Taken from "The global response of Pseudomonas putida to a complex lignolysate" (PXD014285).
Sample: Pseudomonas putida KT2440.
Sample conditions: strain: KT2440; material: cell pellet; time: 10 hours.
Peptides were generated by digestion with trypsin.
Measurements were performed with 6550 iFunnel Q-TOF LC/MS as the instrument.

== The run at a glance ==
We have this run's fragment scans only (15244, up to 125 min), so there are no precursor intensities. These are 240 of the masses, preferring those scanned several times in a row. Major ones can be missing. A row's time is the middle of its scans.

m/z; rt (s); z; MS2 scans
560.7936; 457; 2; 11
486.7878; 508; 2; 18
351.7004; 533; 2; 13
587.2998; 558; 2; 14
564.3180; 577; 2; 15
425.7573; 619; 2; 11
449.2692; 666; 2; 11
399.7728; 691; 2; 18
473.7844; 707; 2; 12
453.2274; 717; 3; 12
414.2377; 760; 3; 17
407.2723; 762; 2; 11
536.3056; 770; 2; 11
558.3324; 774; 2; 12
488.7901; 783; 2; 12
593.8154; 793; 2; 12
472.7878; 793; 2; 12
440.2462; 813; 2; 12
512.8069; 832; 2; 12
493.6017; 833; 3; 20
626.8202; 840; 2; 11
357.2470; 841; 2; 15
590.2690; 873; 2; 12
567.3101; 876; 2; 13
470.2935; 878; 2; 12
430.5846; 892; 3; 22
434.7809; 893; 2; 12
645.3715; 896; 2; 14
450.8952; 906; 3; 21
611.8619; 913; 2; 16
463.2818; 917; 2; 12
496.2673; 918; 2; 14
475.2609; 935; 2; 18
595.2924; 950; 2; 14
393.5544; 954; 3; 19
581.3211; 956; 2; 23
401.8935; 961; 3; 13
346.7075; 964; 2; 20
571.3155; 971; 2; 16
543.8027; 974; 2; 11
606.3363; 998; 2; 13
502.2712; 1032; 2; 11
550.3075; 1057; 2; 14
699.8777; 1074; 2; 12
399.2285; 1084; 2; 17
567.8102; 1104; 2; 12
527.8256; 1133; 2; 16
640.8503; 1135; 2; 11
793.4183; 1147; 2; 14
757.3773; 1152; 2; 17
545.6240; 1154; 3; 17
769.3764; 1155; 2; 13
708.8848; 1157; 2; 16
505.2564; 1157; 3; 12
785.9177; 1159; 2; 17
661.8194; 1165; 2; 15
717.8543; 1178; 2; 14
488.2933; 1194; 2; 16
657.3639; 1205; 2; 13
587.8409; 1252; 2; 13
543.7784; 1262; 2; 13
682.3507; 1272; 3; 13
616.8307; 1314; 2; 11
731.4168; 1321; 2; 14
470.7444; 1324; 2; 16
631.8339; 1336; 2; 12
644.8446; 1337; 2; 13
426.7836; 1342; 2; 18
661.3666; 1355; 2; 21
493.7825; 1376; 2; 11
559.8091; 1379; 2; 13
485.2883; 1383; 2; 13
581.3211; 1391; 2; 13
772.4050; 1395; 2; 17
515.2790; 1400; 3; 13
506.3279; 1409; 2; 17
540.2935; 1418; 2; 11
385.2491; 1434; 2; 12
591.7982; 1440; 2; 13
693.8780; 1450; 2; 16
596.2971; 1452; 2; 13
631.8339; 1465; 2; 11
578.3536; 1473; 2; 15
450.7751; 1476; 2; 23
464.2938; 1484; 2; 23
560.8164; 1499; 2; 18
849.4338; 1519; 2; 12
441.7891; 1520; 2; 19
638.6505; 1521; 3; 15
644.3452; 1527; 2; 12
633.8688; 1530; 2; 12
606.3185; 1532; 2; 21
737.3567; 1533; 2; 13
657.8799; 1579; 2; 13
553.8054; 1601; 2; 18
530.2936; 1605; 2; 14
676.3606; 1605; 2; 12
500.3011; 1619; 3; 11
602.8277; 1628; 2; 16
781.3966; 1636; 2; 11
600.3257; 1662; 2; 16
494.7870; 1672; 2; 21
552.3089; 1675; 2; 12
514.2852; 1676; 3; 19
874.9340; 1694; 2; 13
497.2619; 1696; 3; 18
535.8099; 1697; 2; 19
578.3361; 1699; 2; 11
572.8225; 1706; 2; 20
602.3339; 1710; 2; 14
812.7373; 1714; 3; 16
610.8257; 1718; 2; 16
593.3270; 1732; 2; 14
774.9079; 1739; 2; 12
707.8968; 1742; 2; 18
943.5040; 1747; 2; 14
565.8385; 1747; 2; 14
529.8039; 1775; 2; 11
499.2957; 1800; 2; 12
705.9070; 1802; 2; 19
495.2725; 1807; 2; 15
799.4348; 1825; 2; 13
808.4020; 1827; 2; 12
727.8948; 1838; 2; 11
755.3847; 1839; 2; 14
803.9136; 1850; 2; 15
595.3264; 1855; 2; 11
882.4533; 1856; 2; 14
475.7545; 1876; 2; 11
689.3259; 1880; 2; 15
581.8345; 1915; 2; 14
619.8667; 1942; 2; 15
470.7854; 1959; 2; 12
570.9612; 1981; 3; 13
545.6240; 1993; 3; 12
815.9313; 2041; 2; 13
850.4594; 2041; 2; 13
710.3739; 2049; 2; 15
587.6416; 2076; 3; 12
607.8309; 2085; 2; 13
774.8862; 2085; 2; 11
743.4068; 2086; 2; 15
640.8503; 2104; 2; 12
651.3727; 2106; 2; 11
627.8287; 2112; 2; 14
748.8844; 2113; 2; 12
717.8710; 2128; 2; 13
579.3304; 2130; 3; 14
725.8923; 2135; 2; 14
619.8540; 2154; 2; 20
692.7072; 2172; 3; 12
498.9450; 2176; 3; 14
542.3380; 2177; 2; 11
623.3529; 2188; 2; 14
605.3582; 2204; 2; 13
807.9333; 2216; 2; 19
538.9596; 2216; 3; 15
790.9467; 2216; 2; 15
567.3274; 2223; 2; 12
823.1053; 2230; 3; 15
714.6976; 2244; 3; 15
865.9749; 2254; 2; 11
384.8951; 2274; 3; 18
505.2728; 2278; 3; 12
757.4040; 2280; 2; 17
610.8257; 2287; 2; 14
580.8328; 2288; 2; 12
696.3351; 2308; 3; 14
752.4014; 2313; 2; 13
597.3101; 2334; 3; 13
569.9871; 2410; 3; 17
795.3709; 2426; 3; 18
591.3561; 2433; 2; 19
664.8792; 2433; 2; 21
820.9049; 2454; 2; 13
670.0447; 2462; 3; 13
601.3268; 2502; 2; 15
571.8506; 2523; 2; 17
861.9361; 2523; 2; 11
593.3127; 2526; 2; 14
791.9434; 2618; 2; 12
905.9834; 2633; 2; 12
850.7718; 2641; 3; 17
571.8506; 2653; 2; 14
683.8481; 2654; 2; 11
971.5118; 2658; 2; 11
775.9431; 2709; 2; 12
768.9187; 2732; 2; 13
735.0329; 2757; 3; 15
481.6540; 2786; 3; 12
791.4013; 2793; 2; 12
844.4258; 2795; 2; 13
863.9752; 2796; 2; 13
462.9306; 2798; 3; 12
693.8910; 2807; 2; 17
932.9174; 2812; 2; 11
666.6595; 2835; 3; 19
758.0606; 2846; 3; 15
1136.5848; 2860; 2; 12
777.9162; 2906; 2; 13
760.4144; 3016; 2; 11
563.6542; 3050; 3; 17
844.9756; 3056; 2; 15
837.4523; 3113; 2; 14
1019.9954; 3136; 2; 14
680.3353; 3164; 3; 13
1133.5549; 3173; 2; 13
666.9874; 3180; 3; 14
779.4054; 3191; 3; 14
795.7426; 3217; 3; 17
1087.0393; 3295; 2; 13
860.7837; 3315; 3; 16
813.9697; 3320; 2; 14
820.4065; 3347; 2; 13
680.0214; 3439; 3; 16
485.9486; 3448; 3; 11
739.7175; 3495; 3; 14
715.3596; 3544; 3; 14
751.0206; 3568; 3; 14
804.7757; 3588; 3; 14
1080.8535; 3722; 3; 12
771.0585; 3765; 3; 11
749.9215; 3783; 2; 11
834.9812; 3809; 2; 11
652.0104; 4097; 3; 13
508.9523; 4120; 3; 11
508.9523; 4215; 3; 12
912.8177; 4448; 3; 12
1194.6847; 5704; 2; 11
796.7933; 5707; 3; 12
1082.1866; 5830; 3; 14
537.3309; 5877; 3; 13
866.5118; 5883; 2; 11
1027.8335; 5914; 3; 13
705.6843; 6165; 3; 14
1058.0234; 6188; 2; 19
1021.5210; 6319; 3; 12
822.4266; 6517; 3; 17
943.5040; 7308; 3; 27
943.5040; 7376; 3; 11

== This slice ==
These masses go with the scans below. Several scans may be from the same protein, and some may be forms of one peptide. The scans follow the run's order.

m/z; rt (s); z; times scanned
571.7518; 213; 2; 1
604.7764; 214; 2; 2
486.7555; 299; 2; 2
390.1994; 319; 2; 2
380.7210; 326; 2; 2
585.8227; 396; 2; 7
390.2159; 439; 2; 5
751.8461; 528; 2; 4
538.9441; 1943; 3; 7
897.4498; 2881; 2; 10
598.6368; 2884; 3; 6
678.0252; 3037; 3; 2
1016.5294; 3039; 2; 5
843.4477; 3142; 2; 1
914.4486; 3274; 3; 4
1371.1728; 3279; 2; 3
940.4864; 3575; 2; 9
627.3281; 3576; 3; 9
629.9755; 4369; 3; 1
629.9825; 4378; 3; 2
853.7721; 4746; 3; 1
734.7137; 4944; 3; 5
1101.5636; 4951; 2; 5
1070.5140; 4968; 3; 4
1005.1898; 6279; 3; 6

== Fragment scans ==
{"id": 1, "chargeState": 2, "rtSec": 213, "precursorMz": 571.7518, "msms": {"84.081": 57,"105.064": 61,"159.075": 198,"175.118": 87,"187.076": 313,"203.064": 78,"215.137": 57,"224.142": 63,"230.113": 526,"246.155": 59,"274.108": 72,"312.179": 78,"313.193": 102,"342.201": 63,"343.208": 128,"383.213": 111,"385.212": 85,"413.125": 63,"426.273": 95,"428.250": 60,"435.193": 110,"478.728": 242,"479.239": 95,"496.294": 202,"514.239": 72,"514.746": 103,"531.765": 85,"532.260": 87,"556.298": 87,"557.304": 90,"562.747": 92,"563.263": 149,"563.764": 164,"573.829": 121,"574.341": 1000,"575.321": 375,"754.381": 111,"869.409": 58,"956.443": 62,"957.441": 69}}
Ranked matches:
1. DASDEEIAHR 0.99
Assigned peaks: 175.118: y1 +R; 312.179: y2 +H; 383.213: y3 +A; 496.294: y4 +I; 754.381: y6 +EE; 869.409: y7 +D; 956.443: y8 +S; 478.728: y8++; 514.239: y9++ +A; 274.108: b3 +DAS; 159.075: a2; 562.747: p-H2O++; 957.441: y8 13C

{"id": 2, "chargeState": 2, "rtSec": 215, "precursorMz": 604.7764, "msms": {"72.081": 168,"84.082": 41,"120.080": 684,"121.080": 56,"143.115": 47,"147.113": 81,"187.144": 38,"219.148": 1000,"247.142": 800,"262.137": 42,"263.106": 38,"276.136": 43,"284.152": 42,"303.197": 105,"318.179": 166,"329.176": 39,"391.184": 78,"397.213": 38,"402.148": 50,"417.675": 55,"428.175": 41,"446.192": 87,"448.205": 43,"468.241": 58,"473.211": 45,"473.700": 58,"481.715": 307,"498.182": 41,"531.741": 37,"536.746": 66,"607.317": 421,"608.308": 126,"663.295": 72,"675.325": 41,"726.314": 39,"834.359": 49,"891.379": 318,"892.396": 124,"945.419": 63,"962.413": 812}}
Ranked matches:
1. FVAGGNQSGEDK 0.99
Assigned peaks: 147.113: y1 +K; 262.137: y2 +D; 391.184: y3 +E; 448.205: y4 +G; 663.295: y6 +QS; 834.359: y8 +GN; 417.675: y8++; 891.379: y9 +G; 446.192: y9++; 962.413: y10 +A; 481.715: y10++; 247.142: b2 +FV; 318.179: b3 +A; 219.148: a2; 72.081: imm. V; 84.082: imm. K-NH3; 120.080: imm. F

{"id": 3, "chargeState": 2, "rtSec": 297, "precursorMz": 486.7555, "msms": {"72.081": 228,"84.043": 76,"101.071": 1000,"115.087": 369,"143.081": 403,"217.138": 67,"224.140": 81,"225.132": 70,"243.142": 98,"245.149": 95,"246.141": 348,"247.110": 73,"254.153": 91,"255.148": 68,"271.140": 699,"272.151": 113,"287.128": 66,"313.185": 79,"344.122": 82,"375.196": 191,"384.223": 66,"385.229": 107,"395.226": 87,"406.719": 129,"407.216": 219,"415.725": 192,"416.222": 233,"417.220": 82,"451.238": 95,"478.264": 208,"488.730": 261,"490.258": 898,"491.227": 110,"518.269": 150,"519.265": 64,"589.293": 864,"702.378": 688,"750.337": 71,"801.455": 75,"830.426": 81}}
Ranked matches:
1. AAQLVDEAR 0.99
Assigned peaks: 375.196: y3 +EAR; 589.293: y5 +VD; 702.378: y6 +L; 830.426: y7 +Q; 415.725: y7++; 451.238: y8++ +A; 143.081: b2 +AA; 271.140: b3 +Q; 384.223: b4 +L; 406.719: y7-H2O++; 115.087: a2; 243.142: a3; 313.185: internal-AQL; 72.081: imm. V; 101.071: imm. Q

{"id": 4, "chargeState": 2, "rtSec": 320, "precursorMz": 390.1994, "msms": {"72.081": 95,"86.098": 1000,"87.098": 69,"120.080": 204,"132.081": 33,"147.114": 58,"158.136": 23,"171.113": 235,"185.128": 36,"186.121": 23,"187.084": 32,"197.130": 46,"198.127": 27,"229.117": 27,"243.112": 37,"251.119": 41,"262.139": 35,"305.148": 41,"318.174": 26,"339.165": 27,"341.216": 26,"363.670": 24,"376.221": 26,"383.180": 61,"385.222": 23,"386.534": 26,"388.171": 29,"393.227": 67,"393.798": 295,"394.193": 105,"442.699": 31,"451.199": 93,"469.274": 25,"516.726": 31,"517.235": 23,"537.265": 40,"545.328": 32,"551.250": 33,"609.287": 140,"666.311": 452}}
Ranked matches:
1. IGFEADK 0.90
Assigned peaks: 147.114: y1 +K; 262.139: y2 +D; 609.287: y5 +FEA; 305.148: y5++; 666.311: y6 +G; 171.113: b2 +IG; 86.098: imm. L/I; 120.080: imm. F

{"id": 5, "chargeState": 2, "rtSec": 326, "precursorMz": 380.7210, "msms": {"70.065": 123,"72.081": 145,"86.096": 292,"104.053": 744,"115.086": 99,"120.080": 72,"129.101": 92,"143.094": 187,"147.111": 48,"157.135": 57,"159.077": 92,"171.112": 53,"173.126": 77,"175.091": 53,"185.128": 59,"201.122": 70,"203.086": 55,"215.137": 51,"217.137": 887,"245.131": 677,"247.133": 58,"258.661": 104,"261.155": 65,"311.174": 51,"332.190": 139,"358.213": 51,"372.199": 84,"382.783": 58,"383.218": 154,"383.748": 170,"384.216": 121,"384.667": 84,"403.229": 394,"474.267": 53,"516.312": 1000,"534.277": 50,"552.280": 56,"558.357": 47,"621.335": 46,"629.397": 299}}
Ranked matches:
1. MLIAANK 0.99
Assigned peaks: 147.111: y1 +K; 261.155: y2 +N; 332.190: y3 +A; 403.229: y4 +A; 516.312: y5 +I; 258.661: y5++; 629.397: y6 +L; 245.131: b2 +ML; 358.213: b3 +I; 129.101: y1-H2O; 217.137: a2; 157.135: internal-IA-CO; 185.128: internal-IA; 86.096: imm. L/I; 104.053: imm. M

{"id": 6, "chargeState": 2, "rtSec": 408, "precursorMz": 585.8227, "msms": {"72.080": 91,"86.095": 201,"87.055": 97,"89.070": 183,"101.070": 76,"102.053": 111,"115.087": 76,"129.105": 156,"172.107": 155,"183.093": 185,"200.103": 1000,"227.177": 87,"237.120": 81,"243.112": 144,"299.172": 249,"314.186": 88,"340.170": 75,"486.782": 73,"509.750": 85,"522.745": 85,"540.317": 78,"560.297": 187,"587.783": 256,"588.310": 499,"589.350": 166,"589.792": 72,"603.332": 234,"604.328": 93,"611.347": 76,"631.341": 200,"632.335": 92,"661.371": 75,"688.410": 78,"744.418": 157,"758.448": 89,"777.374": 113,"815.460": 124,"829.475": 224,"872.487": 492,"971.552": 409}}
Ranked matches:
1. AQVGALAVGGAEK 0.99
Assigned peaks: 560.297: y6; 631.341: y7 +A; 744.418: y8 +L; 815.460: y9 +A; 872.487: y10 +G; 971.552: y11 +V; 200.103: b2 +AQ; 299.172: b3 +V; 540.317: b6 +GAL; 611.347: b7 +A; 172.107: a2; 72.080: imm. V; 86.095: imm. L/I; 101.070: imm. Q; 102.053: imm. E

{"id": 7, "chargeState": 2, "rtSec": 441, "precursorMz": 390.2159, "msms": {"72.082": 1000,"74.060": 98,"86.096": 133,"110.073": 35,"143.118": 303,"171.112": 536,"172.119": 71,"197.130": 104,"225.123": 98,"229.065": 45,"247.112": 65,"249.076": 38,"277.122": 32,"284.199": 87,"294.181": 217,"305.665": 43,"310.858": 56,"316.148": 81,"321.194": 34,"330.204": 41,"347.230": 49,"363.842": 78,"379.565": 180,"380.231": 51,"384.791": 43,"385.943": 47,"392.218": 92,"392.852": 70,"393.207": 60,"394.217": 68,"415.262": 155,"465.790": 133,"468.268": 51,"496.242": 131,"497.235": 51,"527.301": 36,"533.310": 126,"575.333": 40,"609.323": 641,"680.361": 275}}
Ranked matches:
1. VALSDFK 0.85
2. other 0.15
Assigned peaks: 294.181: y2 +FK; 496.242: y4 +SD; 609.323: y5 +L; 680.361: y6 +A; 171.112: b2 +VA; 284.199: b3 +L; 143.118: a2; 316.148: internal-LSD; 72.082: imm. V; 86.096: imm. L/I

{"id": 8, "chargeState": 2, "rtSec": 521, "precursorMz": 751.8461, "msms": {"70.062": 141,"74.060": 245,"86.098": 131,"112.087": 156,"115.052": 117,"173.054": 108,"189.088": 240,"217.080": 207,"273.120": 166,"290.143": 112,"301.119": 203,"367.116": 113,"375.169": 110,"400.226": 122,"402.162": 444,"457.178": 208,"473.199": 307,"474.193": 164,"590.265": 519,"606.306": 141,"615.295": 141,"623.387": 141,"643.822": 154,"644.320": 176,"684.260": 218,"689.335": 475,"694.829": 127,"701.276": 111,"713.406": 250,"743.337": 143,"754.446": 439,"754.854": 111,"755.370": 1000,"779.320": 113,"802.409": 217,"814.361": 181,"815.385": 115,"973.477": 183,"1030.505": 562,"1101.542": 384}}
Ranked matches:
1. TDGQAGGNIVGGWDR 0.99
Assigned peaks: 290.143: y2 +DR; 590.265: y5 +GGW; 689.335: y6 +V; 802.409: y7 +I; 973.477: y9 +GN; 1030.505: y10 +G; 1101.542: y11 +A; 615.295: y12++ +Q; 643.822: y13++ +G; 217.080: b2 +TD; 402.162: b4 +GQ; 473.199: b5 +A; 701.276: b8 +GGN; 814.361: b9 +I; 273.120: y2-NH3; 606.306: y12-H2O++; 684.260: b8-NH3; 74.060: a1; 189.088: a2; 743.337: p-NH3++; 173.054: internal-DG; 86.098: imm. L/I; 112.087: imm. R-NH3; 644.320: y13++ 13C

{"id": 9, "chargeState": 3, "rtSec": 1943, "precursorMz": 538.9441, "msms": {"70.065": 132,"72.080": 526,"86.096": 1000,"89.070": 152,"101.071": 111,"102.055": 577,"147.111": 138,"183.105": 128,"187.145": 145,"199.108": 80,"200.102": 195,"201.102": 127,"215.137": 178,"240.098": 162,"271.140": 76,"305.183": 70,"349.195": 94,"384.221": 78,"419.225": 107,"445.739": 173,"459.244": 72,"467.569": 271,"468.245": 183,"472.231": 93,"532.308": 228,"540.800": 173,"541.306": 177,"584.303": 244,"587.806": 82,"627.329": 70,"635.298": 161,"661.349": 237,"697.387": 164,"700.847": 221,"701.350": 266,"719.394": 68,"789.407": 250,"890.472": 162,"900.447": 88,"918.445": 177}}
Ranked matches:
1. AQALAEIEQELNSAK 0.99
Assigned peaks: 147.111: y1 +K; 305.183: y3 +SA; 419.225: y4 +N; 532.308: y5 +L; 661.349: y6 +E; 789.407: y7 +Q; 918.445: y8 +E; 200.102: b2 +AQ; 271.140: b3 +A; 384.221: b4 +L; 584.303: b6 +AE; 697.387: b7 +I; 900.447: y8-H2O; 86.096: imm. L/I; 101.071: imm. Q; 102.055: imm. E

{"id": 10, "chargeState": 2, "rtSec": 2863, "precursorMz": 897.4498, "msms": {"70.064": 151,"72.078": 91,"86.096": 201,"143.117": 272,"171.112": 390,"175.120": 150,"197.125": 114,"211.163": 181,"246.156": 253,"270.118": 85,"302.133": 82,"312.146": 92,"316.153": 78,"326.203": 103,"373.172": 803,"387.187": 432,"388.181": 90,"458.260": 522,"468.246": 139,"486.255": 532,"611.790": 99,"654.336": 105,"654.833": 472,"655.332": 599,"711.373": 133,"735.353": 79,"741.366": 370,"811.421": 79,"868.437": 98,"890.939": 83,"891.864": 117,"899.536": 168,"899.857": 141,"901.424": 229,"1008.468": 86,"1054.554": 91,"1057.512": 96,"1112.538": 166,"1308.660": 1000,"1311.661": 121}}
Ranked matches:
1. AVSDLPVEEISFNFAR 0.99
Assigned peaks: 175.120: y1 +R; 246.156: y2 +A; 654.336: y5 +FNF; 741.366: y6 +S; 1112.538: y9 +EEI; 1308.660: y11 +PV; 654.833: y11++; 711.373: y12++ +L; 171.112: b2 +AV; 373.172: b4 +SD; 486.255: b5 +L; 811.421: b8 +PVE; 468.246: b5-H2O; 143.117: a2; 458.260: a5; 302.133: internal-VSD; 316.153: internal-SDL; 655.332: internal-PVEEIS; 70.064: imm. P; 86.096: imm. L/I

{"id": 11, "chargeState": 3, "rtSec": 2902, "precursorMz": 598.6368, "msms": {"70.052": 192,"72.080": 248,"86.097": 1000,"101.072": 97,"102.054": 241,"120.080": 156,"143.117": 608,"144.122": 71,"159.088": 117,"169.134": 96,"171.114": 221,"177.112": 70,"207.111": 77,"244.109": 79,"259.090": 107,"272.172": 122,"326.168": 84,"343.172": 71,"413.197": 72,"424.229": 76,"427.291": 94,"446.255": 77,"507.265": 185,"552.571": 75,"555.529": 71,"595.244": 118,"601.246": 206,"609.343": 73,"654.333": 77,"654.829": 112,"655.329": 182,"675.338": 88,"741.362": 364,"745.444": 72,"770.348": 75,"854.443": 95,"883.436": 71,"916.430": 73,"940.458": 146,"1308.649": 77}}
Same neutral mass as scan 10, at another charge. Recurring here: that scan's b2, y5, y6, y11 and y11++.
Ranked matches:
1. AVSDLPVEEISFNFAR 0.90
Assigned peaks: 507.265: y4; 654.333: y5 +F; 741.362: y6 +S; 854.443: y7 +I; 1308.649: y11; 654.829: y11++; 171.114: b2 +AV; 940.458: b9; 143.117: a2; 259.090: internal-EE; 326.168: internal-DLP; 655.329: internal-PVEEIS; 72.080: imm. V; 86.097: imm. L/I; 102.054: imm. E; 120.080: imm. F; 144.122: a2 13C

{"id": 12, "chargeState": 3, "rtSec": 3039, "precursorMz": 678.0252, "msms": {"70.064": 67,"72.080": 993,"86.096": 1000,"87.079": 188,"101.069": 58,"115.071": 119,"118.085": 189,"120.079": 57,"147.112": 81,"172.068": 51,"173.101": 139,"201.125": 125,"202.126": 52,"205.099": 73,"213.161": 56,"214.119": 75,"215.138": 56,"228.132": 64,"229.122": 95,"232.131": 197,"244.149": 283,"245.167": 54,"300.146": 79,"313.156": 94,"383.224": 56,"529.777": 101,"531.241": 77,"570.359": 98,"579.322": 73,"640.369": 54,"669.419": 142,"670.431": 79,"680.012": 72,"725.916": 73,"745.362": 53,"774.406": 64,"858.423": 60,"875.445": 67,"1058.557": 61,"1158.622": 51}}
Ranked matches:
1. VTLSTTMGPGLVIDQSSLNV 0.90
Assigned peaks: 118.085: y1 +V; 232.131: y2 +N; 875.445: y8; 201.125: b2 +VT; 1058.557: b11; 214.119: y2-H2O; 858.423: y8-NH3; 383.224: b4-H2O; 213.161: internal-LV; 215.138: internal-TL; 228.132: internal-LN; 70.064: imm. P; 72.080: imm. V; 86.096: imm. L/I

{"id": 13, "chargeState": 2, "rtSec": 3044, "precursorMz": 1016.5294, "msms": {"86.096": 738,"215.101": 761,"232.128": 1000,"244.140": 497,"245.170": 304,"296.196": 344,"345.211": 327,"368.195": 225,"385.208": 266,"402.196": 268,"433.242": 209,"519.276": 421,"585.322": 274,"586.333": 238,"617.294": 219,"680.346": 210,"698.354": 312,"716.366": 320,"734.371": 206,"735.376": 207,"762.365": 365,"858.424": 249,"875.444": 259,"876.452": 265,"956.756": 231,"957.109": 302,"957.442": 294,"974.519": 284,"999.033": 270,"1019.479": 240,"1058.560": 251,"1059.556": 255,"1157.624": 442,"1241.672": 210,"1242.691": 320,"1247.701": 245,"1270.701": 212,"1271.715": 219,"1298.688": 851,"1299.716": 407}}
The same neutral mass as scan 12, at another charge and at about the same time. The peaks in common include that scan's b11, y2 and y8.
Ranked matches:
1. VTLSTTMGPGLVIDQSSLNV 0.90
Assigned peaks: 232.128: y2 +NV; 345.211: y3 +L; 519.276: y5 +SS; 762.365: y7 +DQ; 875.444: y8 +I; 974.519: y9 +V; 1241.672: y12 +PGL; 1298.688: y13 +G; 734.371: b7; 1058.560: b11; 1157.624: b12 +V; 1270.701: b13 +I; 215.101: y2-NH3; 858.424: y8-NH3; 296.196: b3-H2O; 585.322: b6-H2O; 716.366: b7-H2O; 402.196: internal-SSLN; 86.096: imm. L/I; 876.452: y8 13C; 1059.556: b11 13C; 1271.715: b13 13C

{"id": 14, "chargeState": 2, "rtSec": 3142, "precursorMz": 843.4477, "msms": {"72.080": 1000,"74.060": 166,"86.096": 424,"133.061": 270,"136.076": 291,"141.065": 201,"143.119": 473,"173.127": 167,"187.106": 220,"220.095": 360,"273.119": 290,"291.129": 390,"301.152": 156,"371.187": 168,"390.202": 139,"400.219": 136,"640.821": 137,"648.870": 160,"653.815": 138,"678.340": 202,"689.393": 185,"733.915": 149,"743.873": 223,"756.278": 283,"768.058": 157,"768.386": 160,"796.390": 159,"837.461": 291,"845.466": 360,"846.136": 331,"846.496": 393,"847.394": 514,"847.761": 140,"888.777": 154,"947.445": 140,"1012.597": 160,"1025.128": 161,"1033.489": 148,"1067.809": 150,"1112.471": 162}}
Ranked matches:
1. TQAALLLQQLESVASN 0.90
Assigned peaks: 133.061: y1 +N; 220.095: y2 +S; 291.129: y3 +A; 390.202: y4 +V; 301.152: b3 +TQA; 273.119: y3-H2O; 74.060: a1; 72.080: imm. V; 86.096: imm. L/I

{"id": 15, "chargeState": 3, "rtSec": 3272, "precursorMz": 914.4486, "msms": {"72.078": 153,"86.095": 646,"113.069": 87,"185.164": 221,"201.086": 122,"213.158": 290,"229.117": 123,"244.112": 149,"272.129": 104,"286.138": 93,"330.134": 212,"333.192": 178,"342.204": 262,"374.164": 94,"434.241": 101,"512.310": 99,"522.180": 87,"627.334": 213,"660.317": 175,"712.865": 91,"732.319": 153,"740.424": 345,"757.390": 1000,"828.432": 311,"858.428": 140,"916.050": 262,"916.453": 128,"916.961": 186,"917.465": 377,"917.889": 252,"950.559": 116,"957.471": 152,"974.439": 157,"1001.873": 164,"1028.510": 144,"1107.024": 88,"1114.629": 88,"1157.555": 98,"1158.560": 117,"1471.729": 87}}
Ranked matches:
1. IVEIGDLPLYNEDIEAEAPPETWK 0.99
Assigned peaks: 333.192: y2 +WK; 434.241: y3 +T; 757.390: y6 +PPE; 828.432: y7 +A; 957.471: y8 +E; 1028.510: y9 +A; 1157.555: y10 +E; 213.158: b2 +IV; 342.204: b3 +E; 512.310: b5 +IG; 627.334: b6 +D; 740.424: b7 +L; 950.559: b9 +PL; 1471.729: b13; 1107.024: y19-NH3++; 185.164: a2; 201.086: internal-EA; 229.117: internal-VE; 732.319: internal-PLYNED; 86.095: imm. L/I; 1158.560: y10 13C

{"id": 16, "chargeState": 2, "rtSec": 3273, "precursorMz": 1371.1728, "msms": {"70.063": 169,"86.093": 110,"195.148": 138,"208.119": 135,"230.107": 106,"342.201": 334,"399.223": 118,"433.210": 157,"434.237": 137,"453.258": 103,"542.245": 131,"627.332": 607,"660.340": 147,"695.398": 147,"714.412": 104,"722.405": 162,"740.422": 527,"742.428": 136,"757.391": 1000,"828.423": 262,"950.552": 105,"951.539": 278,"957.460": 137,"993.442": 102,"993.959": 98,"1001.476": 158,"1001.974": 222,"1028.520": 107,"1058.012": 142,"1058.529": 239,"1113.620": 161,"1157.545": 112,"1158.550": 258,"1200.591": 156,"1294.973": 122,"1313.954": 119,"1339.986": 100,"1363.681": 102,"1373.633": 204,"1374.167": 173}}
Same neutral mass as scan 15, in a different charge state and at about the same time. Shared peaks include that scan's b7, b9, y3, y6, y7, y8, y9 and y10.
Ranked matches:
1. IVEIGDLPLYNEDIEAEAPPETWK 0.99
Assigned peaks: 434.237: y3 +TWK; 660.340: y5 +PE; 757.391: y6 +P; 828.423: y7 +A; 957.460: y8 +E; 1028.520: y9 +A; 1157.545: y10 +E; 1001.476: y17++; 1058.012: y18++ +L; 1200.591: y21++ +IGD; 342.201: b3 +IVE; 627.332: b6 +IGD; 740.422: b7 +L; 950.552: b9 +PL; 1113.620: b10 +Y; 195.148: b2-H2O; 722.405: b7-H2O; 399.223: internal-VEIG; 70.063: imm. P; 1001.974: y17++ 13C

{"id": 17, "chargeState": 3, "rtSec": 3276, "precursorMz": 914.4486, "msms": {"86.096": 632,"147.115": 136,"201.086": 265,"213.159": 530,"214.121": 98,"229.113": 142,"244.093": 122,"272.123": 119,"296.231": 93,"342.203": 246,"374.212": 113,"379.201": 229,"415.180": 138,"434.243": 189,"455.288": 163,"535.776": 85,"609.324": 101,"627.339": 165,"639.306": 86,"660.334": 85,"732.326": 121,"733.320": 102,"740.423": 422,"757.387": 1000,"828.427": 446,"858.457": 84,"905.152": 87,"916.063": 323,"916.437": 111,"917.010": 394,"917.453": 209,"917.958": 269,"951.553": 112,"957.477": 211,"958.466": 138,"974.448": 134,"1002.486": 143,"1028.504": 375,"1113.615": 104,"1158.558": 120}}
The same precursor as scan 15 and at about the same time. Recurring here: scan 15's b3, b6, b7, y3, y6, y7, y8 and y9.
Ranked matches:
1. IVEIGDLPLYNEDIEAEAPPETWK 0.99
Assigned peaks: 147.115: y1 +K; 434.243: y3 +TW; 660.334: y5 +PE; 757.387: y6 +P; 379.201: y6++; 828.427: y7 +A; 957.477: y8 +E; 1028.504: y9 +A; 213.159: b2 +IV; 342.203: b3 +E; 455.288: b4 +I; 627.339: b6 +GD; 740.423: b7 +L; 1113.615: b10 +PLY; 609.324: b6-H2O; 201.086: internal-EA; 244.093: internal-NE; 272.123: internal-AEA; 415.180: internal-EIGD; 732.326: internal-PLYNED; 86.096: imm. L/I

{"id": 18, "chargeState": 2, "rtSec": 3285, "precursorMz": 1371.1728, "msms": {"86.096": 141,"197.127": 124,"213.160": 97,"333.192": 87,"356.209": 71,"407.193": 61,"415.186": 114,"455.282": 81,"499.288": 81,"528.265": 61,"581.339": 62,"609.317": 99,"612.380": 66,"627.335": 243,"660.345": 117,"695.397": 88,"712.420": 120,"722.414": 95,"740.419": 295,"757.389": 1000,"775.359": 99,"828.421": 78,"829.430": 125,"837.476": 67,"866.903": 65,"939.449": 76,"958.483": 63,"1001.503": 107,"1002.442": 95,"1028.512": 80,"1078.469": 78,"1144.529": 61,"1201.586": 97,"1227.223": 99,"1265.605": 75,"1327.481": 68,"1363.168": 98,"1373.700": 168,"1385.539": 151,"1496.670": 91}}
The same precursor as scan 16 and at about the same time. The peaks in common include scan 16's b6, b7, y5, y6, y7 and y9.
Ranked matches:
1. IVEIGDLPLYNEDIEAEAPPETWK 0.90
Assigned peaks: 333.192: y2 +WK; 660.345: y5 +PET; 757.389: y6 +P; 828.421: y7 +A; 1028.512: y9 +AE; 213.160: b2 +IV; 455.282: b4 +EI; 627.335: b6 +GD; 740.419: b7 +L; 837.476: b8 +P; 939.449: y8-H2O; 1496.670: y13-H2O; 609.317: b6-H2O; 722.414: b7-H2O; 712.420: a7; 415.186: internal-EIGD; 86.096: imm. L/I

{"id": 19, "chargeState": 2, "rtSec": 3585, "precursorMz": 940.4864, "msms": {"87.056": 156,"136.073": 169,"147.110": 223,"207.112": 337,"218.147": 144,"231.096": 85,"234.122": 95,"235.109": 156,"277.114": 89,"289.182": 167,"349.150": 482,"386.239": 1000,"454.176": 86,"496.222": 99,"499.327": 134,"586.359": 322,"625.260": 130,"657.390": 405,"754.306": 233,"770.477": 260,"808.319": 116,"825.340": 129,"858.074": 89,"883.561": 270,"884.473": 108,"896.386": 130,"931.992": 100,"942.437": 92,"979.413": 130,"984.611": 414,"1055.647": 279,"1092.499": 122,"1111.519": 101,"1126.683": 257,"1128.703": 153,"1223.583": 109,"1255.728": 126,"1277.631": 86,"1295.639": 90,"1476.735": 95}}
Ranked matches:
1. AYNFEEAATLLASLPAAK 0.99
Assigned peaks: 147.110: y1 +K; 218.147: y2 +A; 289.182: y3 +A; 386.239: y4 +P; 499.327: y5 +L; 586.359: y6 +S; 657.390: y7 +A; 770.477: y8 +L; 883.561: y9 +L; 984.611: y10 +T; 1055.647: y11 +A; 1126.683: y12 +A; 1255.728: y13 +E; 235.109: b2 +AY; 349.150: b3 +N; 496.222: b4 +F; 625.260: b5 +E; 754.306: b6 +E; 825.340: b7 +A; 896.386: b8 +A; 1223.583: b11 +TLL; 808.319: b7-NH3; 979.413: b9-H2O; 1092.499: b10-H2O; 1476.735: b14-H2O; 207.112: a2; 931.992: p-NH3++; 87.056: imm. N; 136.073: imm. Y

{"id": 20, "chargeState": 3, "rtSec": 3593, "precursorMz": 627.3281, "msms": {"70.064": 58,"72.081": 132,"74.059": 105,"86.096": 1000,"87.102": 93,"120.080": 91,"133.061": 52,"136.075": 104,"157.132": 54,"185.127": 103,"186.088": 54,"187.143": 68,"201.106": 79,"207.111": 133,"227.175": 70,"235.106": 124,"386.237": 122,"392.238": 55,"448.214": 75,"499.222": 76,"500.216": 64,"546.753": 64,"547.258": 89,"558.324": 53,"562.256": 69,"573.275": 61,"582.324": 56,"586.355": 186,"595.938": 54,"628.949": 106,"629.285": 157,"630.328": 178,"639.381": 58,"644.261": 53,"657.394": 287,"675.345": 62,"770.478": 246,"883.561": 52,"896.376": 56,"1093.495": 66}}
Same neutral mass as scan 19, in a different charge state and at about the same time. The peaks in common include scan 19's b2, b8, y4, y6, y7, y8 and y9.
Ranked matches:
1. AYNFEEAATLLASLPAAK 0.90
Assigned peaks: 74.059: y1++ +K; 386.237: y4 +PAA; 586.355: y6 +SL; 657.394: y7 +A; 770.478: y8 +L; 883.561: y9 +L; 235.106: b2 +AY; 896.376: b8; 639.381: y7-H2O; 1093.495: b10-NH3; 207.111: a2; 157.132: internal-LA-CO; 185.127: internal-LA; 227.175: internal-LL; 70.064: imm. P; 86.096: imm. L/I; 120.080: imm. F; 136.075: imm. Y

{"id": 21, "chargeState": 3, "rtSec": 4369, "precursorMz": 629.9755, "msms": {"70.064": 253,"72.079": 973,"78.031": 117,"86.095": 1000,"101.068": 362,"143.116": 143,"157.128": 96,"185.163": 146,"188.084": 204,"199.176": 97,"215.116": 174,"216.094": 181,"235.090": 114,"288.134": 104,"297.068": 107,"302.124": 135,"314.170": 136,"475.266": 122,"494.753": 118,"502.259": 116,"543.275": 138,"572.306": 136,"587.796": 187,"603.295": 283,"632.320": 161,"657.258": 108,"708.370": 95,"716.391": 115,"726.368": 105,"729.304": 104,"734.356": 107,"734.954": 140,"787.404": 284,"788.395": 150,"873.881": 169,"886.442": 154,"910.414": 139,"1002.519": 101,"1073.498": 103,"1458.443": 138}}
Ranked matches:
1. MENLDALVSQALEAVER 0.60
2. other 0.40
Assigned peaks: 716.391: y6; 1002.519: y9 +SQA; 886.442: b8; 657.258: b6-NH3; 314.170: internal-ALE; 72.079: imm. V; 86.095: imm. L/I

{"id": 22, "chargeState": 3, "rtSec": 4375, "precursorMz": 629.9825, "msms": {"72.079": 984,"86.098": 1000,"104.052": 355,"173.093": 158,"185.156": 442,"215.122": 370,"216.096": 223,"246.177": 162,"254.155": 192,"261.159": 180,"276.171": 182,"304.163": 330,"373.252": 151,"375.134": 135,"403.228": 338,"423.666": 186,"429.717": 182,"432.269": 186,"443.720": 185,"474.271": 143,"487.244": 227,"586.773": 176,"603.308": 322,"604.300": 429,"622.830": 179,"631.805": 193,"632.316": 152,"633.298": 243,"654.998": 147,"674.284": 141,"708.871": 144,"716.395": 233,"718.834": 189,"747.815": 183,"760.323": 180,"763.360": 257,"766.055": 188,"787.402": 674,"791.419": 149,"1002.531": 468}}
Ranked matches:
1. MENLDALVSQALEAVER 0.99
Assigned peaks: 304.163: y2 +ER; 403.228: y3 +V; 474.271: y4 +A; 603.308: y5 +E; 716.395: y6 +L; 1002.531: y9 +SQA; 375.134: b3 +MEN; 674.284: b6 +LDA; 216.096: internal-SQ; 72.079: imm. V; 86.098: imm. L/I; 104.052: imm. M

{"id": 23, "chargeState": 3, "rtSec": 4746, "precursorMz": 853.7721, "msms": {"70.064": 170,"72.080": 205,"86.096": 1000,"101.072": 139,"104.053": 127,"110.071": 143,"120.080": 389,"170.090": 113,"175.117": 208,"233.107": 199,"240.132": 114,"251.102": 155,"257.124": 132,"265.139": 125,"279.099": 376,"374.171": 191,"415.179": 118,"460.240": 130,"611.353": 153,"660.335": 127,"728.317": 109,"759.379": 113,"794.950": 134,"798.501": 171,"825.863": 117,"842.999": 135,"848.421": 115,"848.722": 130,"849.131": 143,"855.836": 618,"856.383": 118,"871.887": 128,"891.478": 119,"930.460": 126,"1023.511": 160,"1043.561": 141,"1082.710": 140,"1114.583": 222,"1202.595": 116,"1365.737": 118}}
Ranked matches:
1. DYLGSLEQGLIQQALDDANGIVAR 0.90
Assigned peaks: 175.117: y1 +R; 930.460: y9; 1043.561: y10 +L; 1114.583: y11 +A; 891.478: y17++; 279.099: b2 +DY; 374.171: b3-H2O; 251.102: a2; 415.179: internal-ALDD; 72.080: imm. V; 86.096: imm. L/I; 101.072: imm. Q

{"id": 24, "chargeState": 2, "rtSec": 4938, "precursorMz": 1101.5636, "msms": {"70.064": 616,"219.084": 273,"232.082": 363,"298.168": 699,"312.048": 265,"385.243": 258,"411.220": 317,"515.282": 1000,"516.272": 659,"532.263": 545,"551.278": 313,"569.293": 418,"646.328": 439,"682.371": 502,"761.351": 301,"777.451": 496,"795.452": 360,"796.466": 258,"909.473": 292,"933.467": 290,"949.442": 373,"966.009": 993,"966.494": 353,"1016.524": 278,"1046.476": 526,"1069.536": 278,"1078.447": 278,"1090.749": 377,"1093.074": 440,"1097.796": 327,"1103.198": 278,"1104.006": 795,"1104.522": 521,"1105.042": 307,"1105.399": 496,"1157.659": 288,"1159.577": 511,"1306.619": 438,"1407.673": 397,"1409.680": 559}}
Ranked matches:
1. GITPEALLTFIDGLDMPAEAK 0.99
Assigned peaks: 515.282: y5; 646.328: y6 +M; 761.351: y7 +D; 1046.476: y10 +DGL; 1159.577: y11 +I; 1306.619: y12 +F; 1407.673: y13 +T; 966.009: y18++; 1016.524: y19++ +T; 569.293: b6; 682.371: b7 +L; 795.452: b8 +L; 551.278: b6-H2O; 777.451: b8-H2O; 1093.074: p-NH3++; 70.064: imm. P

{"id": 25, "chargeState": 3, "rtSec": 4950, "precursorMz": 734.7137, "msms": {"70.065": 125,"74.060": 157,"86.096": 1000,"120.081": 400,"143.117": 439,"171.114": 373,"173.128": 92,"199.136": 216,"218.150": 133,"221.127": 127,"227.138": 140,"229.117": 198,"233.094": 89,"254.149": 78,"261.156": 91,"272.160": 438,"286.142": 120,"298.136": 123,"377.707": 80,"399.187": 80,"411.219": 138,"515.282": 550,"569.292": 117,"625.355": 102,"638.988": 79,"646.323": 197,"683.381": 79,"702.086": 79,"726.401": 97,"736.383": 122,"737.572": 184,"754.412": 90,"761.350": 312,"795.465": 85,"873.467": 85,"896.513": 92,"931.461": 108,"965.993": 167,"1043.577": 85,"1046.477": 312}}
The same neutral mass as scan 24, in a different charge state and at about the same time. Recurring here: that scan's b6, b8, y5, y6, y7, y10 and y18++.
Ranked matches:
1. GITPEALLTFIDGLDMPAEAK 0.99
Assigned peaks: 74.060: y1++ +K; 218.150: y2 +A; 515.282: y5 +PAE; 646.323: y6 +M; 761.350: y7 +D; 931.461: y9 +GL; 1046.477: y10 +D; 965.993: y18++; 171.114: b2 +GI; 272.160: b3 +T; 569.292: b6 +PEA; 795.465: b8 +LL; 896.513: b9 +T; 1043.577: b10 +F; 254.149: b3-H2O; 143.117: a2; 229.117: internal-ID; 286.142: internal-IDG; 399.187: internal-TPEA; 625.355: internal-PEALLT; 70.065: imm. P; 86.096: imm. L/I; 120.081: imm. F

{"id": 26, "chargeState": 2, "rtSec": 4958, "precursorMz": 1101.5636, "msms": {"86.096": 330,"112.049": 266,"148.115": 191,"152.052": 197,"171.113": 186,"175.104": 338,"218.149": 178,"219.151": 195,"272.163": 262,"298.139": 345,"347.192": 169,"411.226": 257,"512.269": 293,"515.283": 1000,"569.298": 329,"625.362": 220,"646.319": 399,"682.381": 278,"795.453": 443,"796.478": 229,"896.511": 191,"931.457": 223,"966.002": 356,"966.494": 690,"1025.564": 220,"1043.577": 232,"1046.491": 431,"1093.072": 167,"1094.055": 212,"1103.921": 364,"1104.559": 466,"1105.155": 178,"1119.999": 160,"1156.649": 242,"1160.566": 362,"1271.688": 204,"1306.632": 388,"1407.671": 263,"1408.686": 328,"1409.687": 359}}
Same precursor as scan 24 and at about the same time. Recurring here: scan 24's b7, b8, y5, y6, y10, y12, y13 and y18++.
Ranked matches:
1. GITPEALLTFIDGLDMPAEAK 0.99
Assigned peaks: 218.149: y2 +AK; 347.192: y3 +E; 515.283: y5 +PA; 646.319: y6 +M; 931.457: y9 +GLD; 1046.491: y10 +D; 1306.632: y12 +FI; 1407.671: y13 +T; 966.002: y18++; 171.113: b2 +GI; 272.163: b3 +T; 569.298: b6 +PEA; 682.381: b7 +L; 795.453: b8 +L; 896.511: b9 +T; 1043.577: b10 +F; 1156.649: b11 +I; 1271.688: b12 +D; 1025.564: b10-H2O; 1093.072: p-NH3++; 298.139: internal-PEA; 411.226: internal-PEAL; 86.096: imm. L/I; 1408.686: y13 13C; 1409.687: y13 13C2

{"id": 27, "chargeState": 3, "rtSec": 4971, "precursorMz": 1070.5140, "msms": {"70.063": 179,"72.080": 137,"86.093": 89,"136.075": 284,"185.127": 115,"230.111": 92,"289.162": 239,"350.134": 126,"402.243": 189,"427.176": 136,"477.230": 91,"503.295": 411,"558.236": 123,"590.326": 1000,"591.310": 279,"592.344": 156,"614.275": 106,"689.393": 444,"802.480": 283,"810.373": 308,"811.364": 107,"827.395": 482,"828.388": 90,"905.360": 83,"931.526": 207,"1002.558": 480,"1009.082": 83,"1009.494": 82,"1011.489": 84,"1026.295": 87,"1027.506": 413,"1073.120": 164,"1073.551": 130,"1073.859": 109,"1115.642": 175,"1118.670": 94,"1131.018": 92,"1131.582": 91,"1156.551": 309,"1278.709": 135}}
Ranked matches:
1. QAGDELNVSIEPEEAYGEYLAELVSTLNR 0.99
Assigned peaks: 289.162: y2 +NR; 402.243: y3 +L; 503.295: y4 +T; 590.326: y5 +S; 689.393: y6 +V; 802.480: y7 +L; 931.526: y8 +E; 1002.558: y9 +A; 1115.642: y10 +L; 1278.709: y11 +Y; 614.275: b6; 827.395: b8 +NV; 1027.506: b10 +SI; 1156.551: b11 +E; 810.373: b8-NH3; 1009.494: b10-H2O; 185.127: internal-LA; 350.134: internal-YGE; 70.063: imm. P; 72.080: imm. V; 136.075: imm. Y

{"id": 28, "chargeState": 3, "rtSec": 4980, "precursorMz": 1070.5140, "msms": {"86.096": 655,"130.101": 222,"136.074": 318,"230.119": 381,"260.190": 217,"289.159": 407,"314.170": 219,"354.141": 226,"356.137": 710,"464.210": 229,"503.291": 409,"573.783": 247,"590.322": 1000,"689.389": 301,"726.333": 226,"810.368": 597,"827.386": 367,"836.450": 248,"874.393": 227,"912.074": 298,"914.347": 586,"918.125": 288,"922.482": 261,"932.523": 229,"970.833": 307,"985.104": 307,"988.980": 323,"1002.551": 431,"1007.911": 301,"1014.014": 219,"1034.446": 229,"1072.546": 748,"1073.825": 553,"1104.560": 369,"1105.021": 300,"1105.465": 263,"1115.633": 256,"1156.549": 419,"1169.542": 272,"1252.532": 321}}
The same precursor as scan 27 and at about the same time. Shared peaks include that scan's b8, b11, y2, y4, y5, y6, y9 and y10.
Ranked matches:
1. QAGDELNVSIEPEEAYGEYLAELVSTLNR 0.70
2. QAGDELNVTIEPEDAYGEYLAELVSTLNR 0.20
The evidence is split between these peptides.
Assigned peaks (top candidate): 289.159: y2 +NR; 503.291: y4 +TL; 590.322: y5 +S; 689.389: y6 +V; 1002.551: y9 +AEL; 1115.633: y10 +L; 827.386: b8; 1156.549: b11 +SIE; 354.141: b4-H2O; 314.170: internal-LAE; 86.096: imm. L/I; 136.074: imm. Y

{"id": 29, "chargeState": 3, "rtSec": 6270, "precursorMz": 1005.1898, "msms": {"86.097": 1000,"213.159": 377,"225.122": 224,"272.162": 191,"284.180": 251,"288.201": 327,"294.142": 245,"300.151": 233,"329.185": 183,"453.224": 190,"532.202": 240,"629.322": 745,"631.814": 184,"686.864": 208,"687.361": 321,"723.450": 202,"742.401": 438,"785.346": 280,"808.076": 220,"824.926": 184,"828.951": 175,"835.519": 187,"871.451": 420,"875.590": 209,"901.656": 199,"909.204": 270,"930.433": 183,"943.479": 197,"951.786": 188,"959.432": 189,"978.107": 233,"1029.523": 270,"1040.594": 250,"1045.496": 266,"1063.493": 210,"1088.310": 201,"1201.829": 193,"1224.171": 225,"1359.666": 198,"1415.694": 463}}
Ranked matches:
1. TVATWDEFLPVLLLGEISSAELPEDLR 0.90
Assigned peaks: 288.201: y2 +LR; 629.322: y5 +PED; 742.401: y6 +L; 871.451: y7 +E; 1029.523: y9 +SA; 1415.694: y13; 272.162: b3 +TVA; 1063.493: b9; 785.346: b7-H2O; 1045.496: b9-H2O; 213.159: internal-VL; 532.202: internal-TWDE; 86.097: imm. L/I

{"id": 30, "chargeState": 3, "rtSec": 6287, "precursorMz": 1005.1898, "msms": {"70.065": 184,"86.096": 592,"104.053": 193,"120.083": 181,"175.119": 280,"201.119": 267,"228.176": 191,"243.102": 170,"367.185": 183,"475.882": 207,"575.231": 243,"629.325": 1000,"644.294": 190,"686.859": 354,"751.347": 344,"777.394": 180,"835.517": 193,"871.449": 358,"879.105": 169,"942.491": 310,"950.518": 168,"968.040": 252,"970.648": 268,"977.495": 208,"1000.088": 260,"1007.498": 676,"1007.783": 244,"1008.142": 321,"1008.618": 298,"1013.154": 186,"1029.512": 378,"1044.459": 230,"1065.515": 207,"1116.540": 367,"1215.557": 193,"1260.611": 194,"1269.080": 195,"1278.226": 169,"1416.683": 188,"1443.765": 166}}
The same precursor as scan 29 and at about the same time. Shared peaks include that scan's y5, y7 and y9.
Ranked matches:
1. TVATWDEFLPVLLLGEISSAELPEDLR 0.60
2. other 0.40
Assigned peaks: 175.119: y1 +R; 629.325: y5; 871.449: y7 +EL; 942.491: y8 +A; 1029.512: y9 +S; 1116.540: y10 +S; 70.065: imm. P; 86.096: imm. L/I; 120.083: imm. F

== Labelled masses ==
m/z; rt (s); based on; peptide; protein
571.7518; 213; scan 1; DASDEEIAHR; slyD
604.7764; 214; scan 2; FVAGGNQSGEDK; Type VI secretion system effector, Hcp1 family (Q88IB0)
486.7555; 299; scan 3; AAQLVDEAR; atpF
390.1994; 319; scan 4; IGFEADK; rplA
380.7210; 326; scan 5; MLIAANK; slyD
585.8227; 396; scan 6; AQVGALAVGGAEK; atpF
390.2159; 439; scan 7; VALSDFK; Type VI secretion system effector, Hcp1 family (Q88IB0)
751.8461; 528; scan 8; TDGQAGGNIVGGWDR; Type VI secretion system effector, Hcp1 family (Q88IB0)
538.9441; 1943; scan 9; AQALAEIEQELNSAK; atpF
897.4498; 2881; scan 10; AVSDLPVEEISFNFAR; Type VI secretion system effector, Hcp1 family (Q88IB0)
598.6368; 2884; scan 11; AVSDLPVEEISFNFAR; Type VI secretion system effector, Hcp1 family (Q88IB0)
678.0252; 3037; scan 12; VTLSTTMGPGLVIDQSSLNV; rplA
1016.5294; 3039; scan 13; VTLSTTMGPGLVIDQSSLNV; rplA
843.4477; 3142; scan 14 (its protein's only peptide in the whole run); TQAALLLQQLESVASN; DNA-binding response regulator (Q88MD8) (rests on one peptide)
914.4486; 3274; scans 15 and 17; IVEIGDLPLYNEDIEAEAPPETWK; chrR
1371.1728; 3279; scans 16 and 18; IVEIGDLPLYNEDIEAEAPPETWK; chrR
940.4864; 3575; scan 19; AYNFEEAATLLASLPAAK; rplA
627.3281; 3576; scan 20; AYNFEEAATLLASLPAAK; rplA
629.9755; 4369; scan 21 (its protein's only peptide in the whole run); MENLDALVSQALEAVER (uncertain); pheS, if the peptide is right (rests on one peptide)
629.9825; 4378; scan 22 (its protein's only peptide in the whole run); MENLDALVSQALEAVER; pheS (rests on one peptide)
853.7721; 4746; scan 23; DYLGSLEQGLIQQALDDANGIVAR; fleQ
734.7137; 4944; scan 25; GITPEALLTFIDGLDMPAEAK; purB
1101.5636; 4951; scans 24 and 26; GITPEALLTFIDGLDMPAEAK; purB
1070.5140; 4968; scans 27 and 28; QAGDELNVSIEPEEAYGEYLAELVSTLNR; slyD
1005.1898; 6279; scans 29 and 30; TVATWDEFLPVLLLGEISSAELPEDLR; fleQ

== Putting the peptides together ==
- Scans 1, 5 and 27: 3 peptides of Peptidyl-prolyl cis-trans isomerase (slyD, Q88PS2). These scans cover residues 1-7, 53-81 and 142-151 of its 161 residues. Scan 28 may belong here too.
- Scans 2, 7, 8, 10 and 11: 4 peptides of Type VI secretion system effector, Hcp1 family (PP_3089, Q88IB0). These scans cover residues 61-67, 121-148 and 159-173 of its 180 residues.
- Scans 3, 6 and 9: 3 peptides of ATP synthase subunit b (atpF, Q88BX0). These scans cover residues 83-91, 103-117 and 122-134 of its 156 residues.
- Scans 4, 12, 13, 19 and 20: 3 peptides of Large ribosomal subunit protein uL1 (rplA, Q88QP4). These scans cover residues 20-37, 178-184 and 212-231 of its 231 residues.
- Scans 23 and 29: 2 peptides of Transcriptional regulator FleQ (fleQ, Q88ET0). These scans cover residues 72-98 and 436-459 of its 491 residues. Scan 30 may belong here too.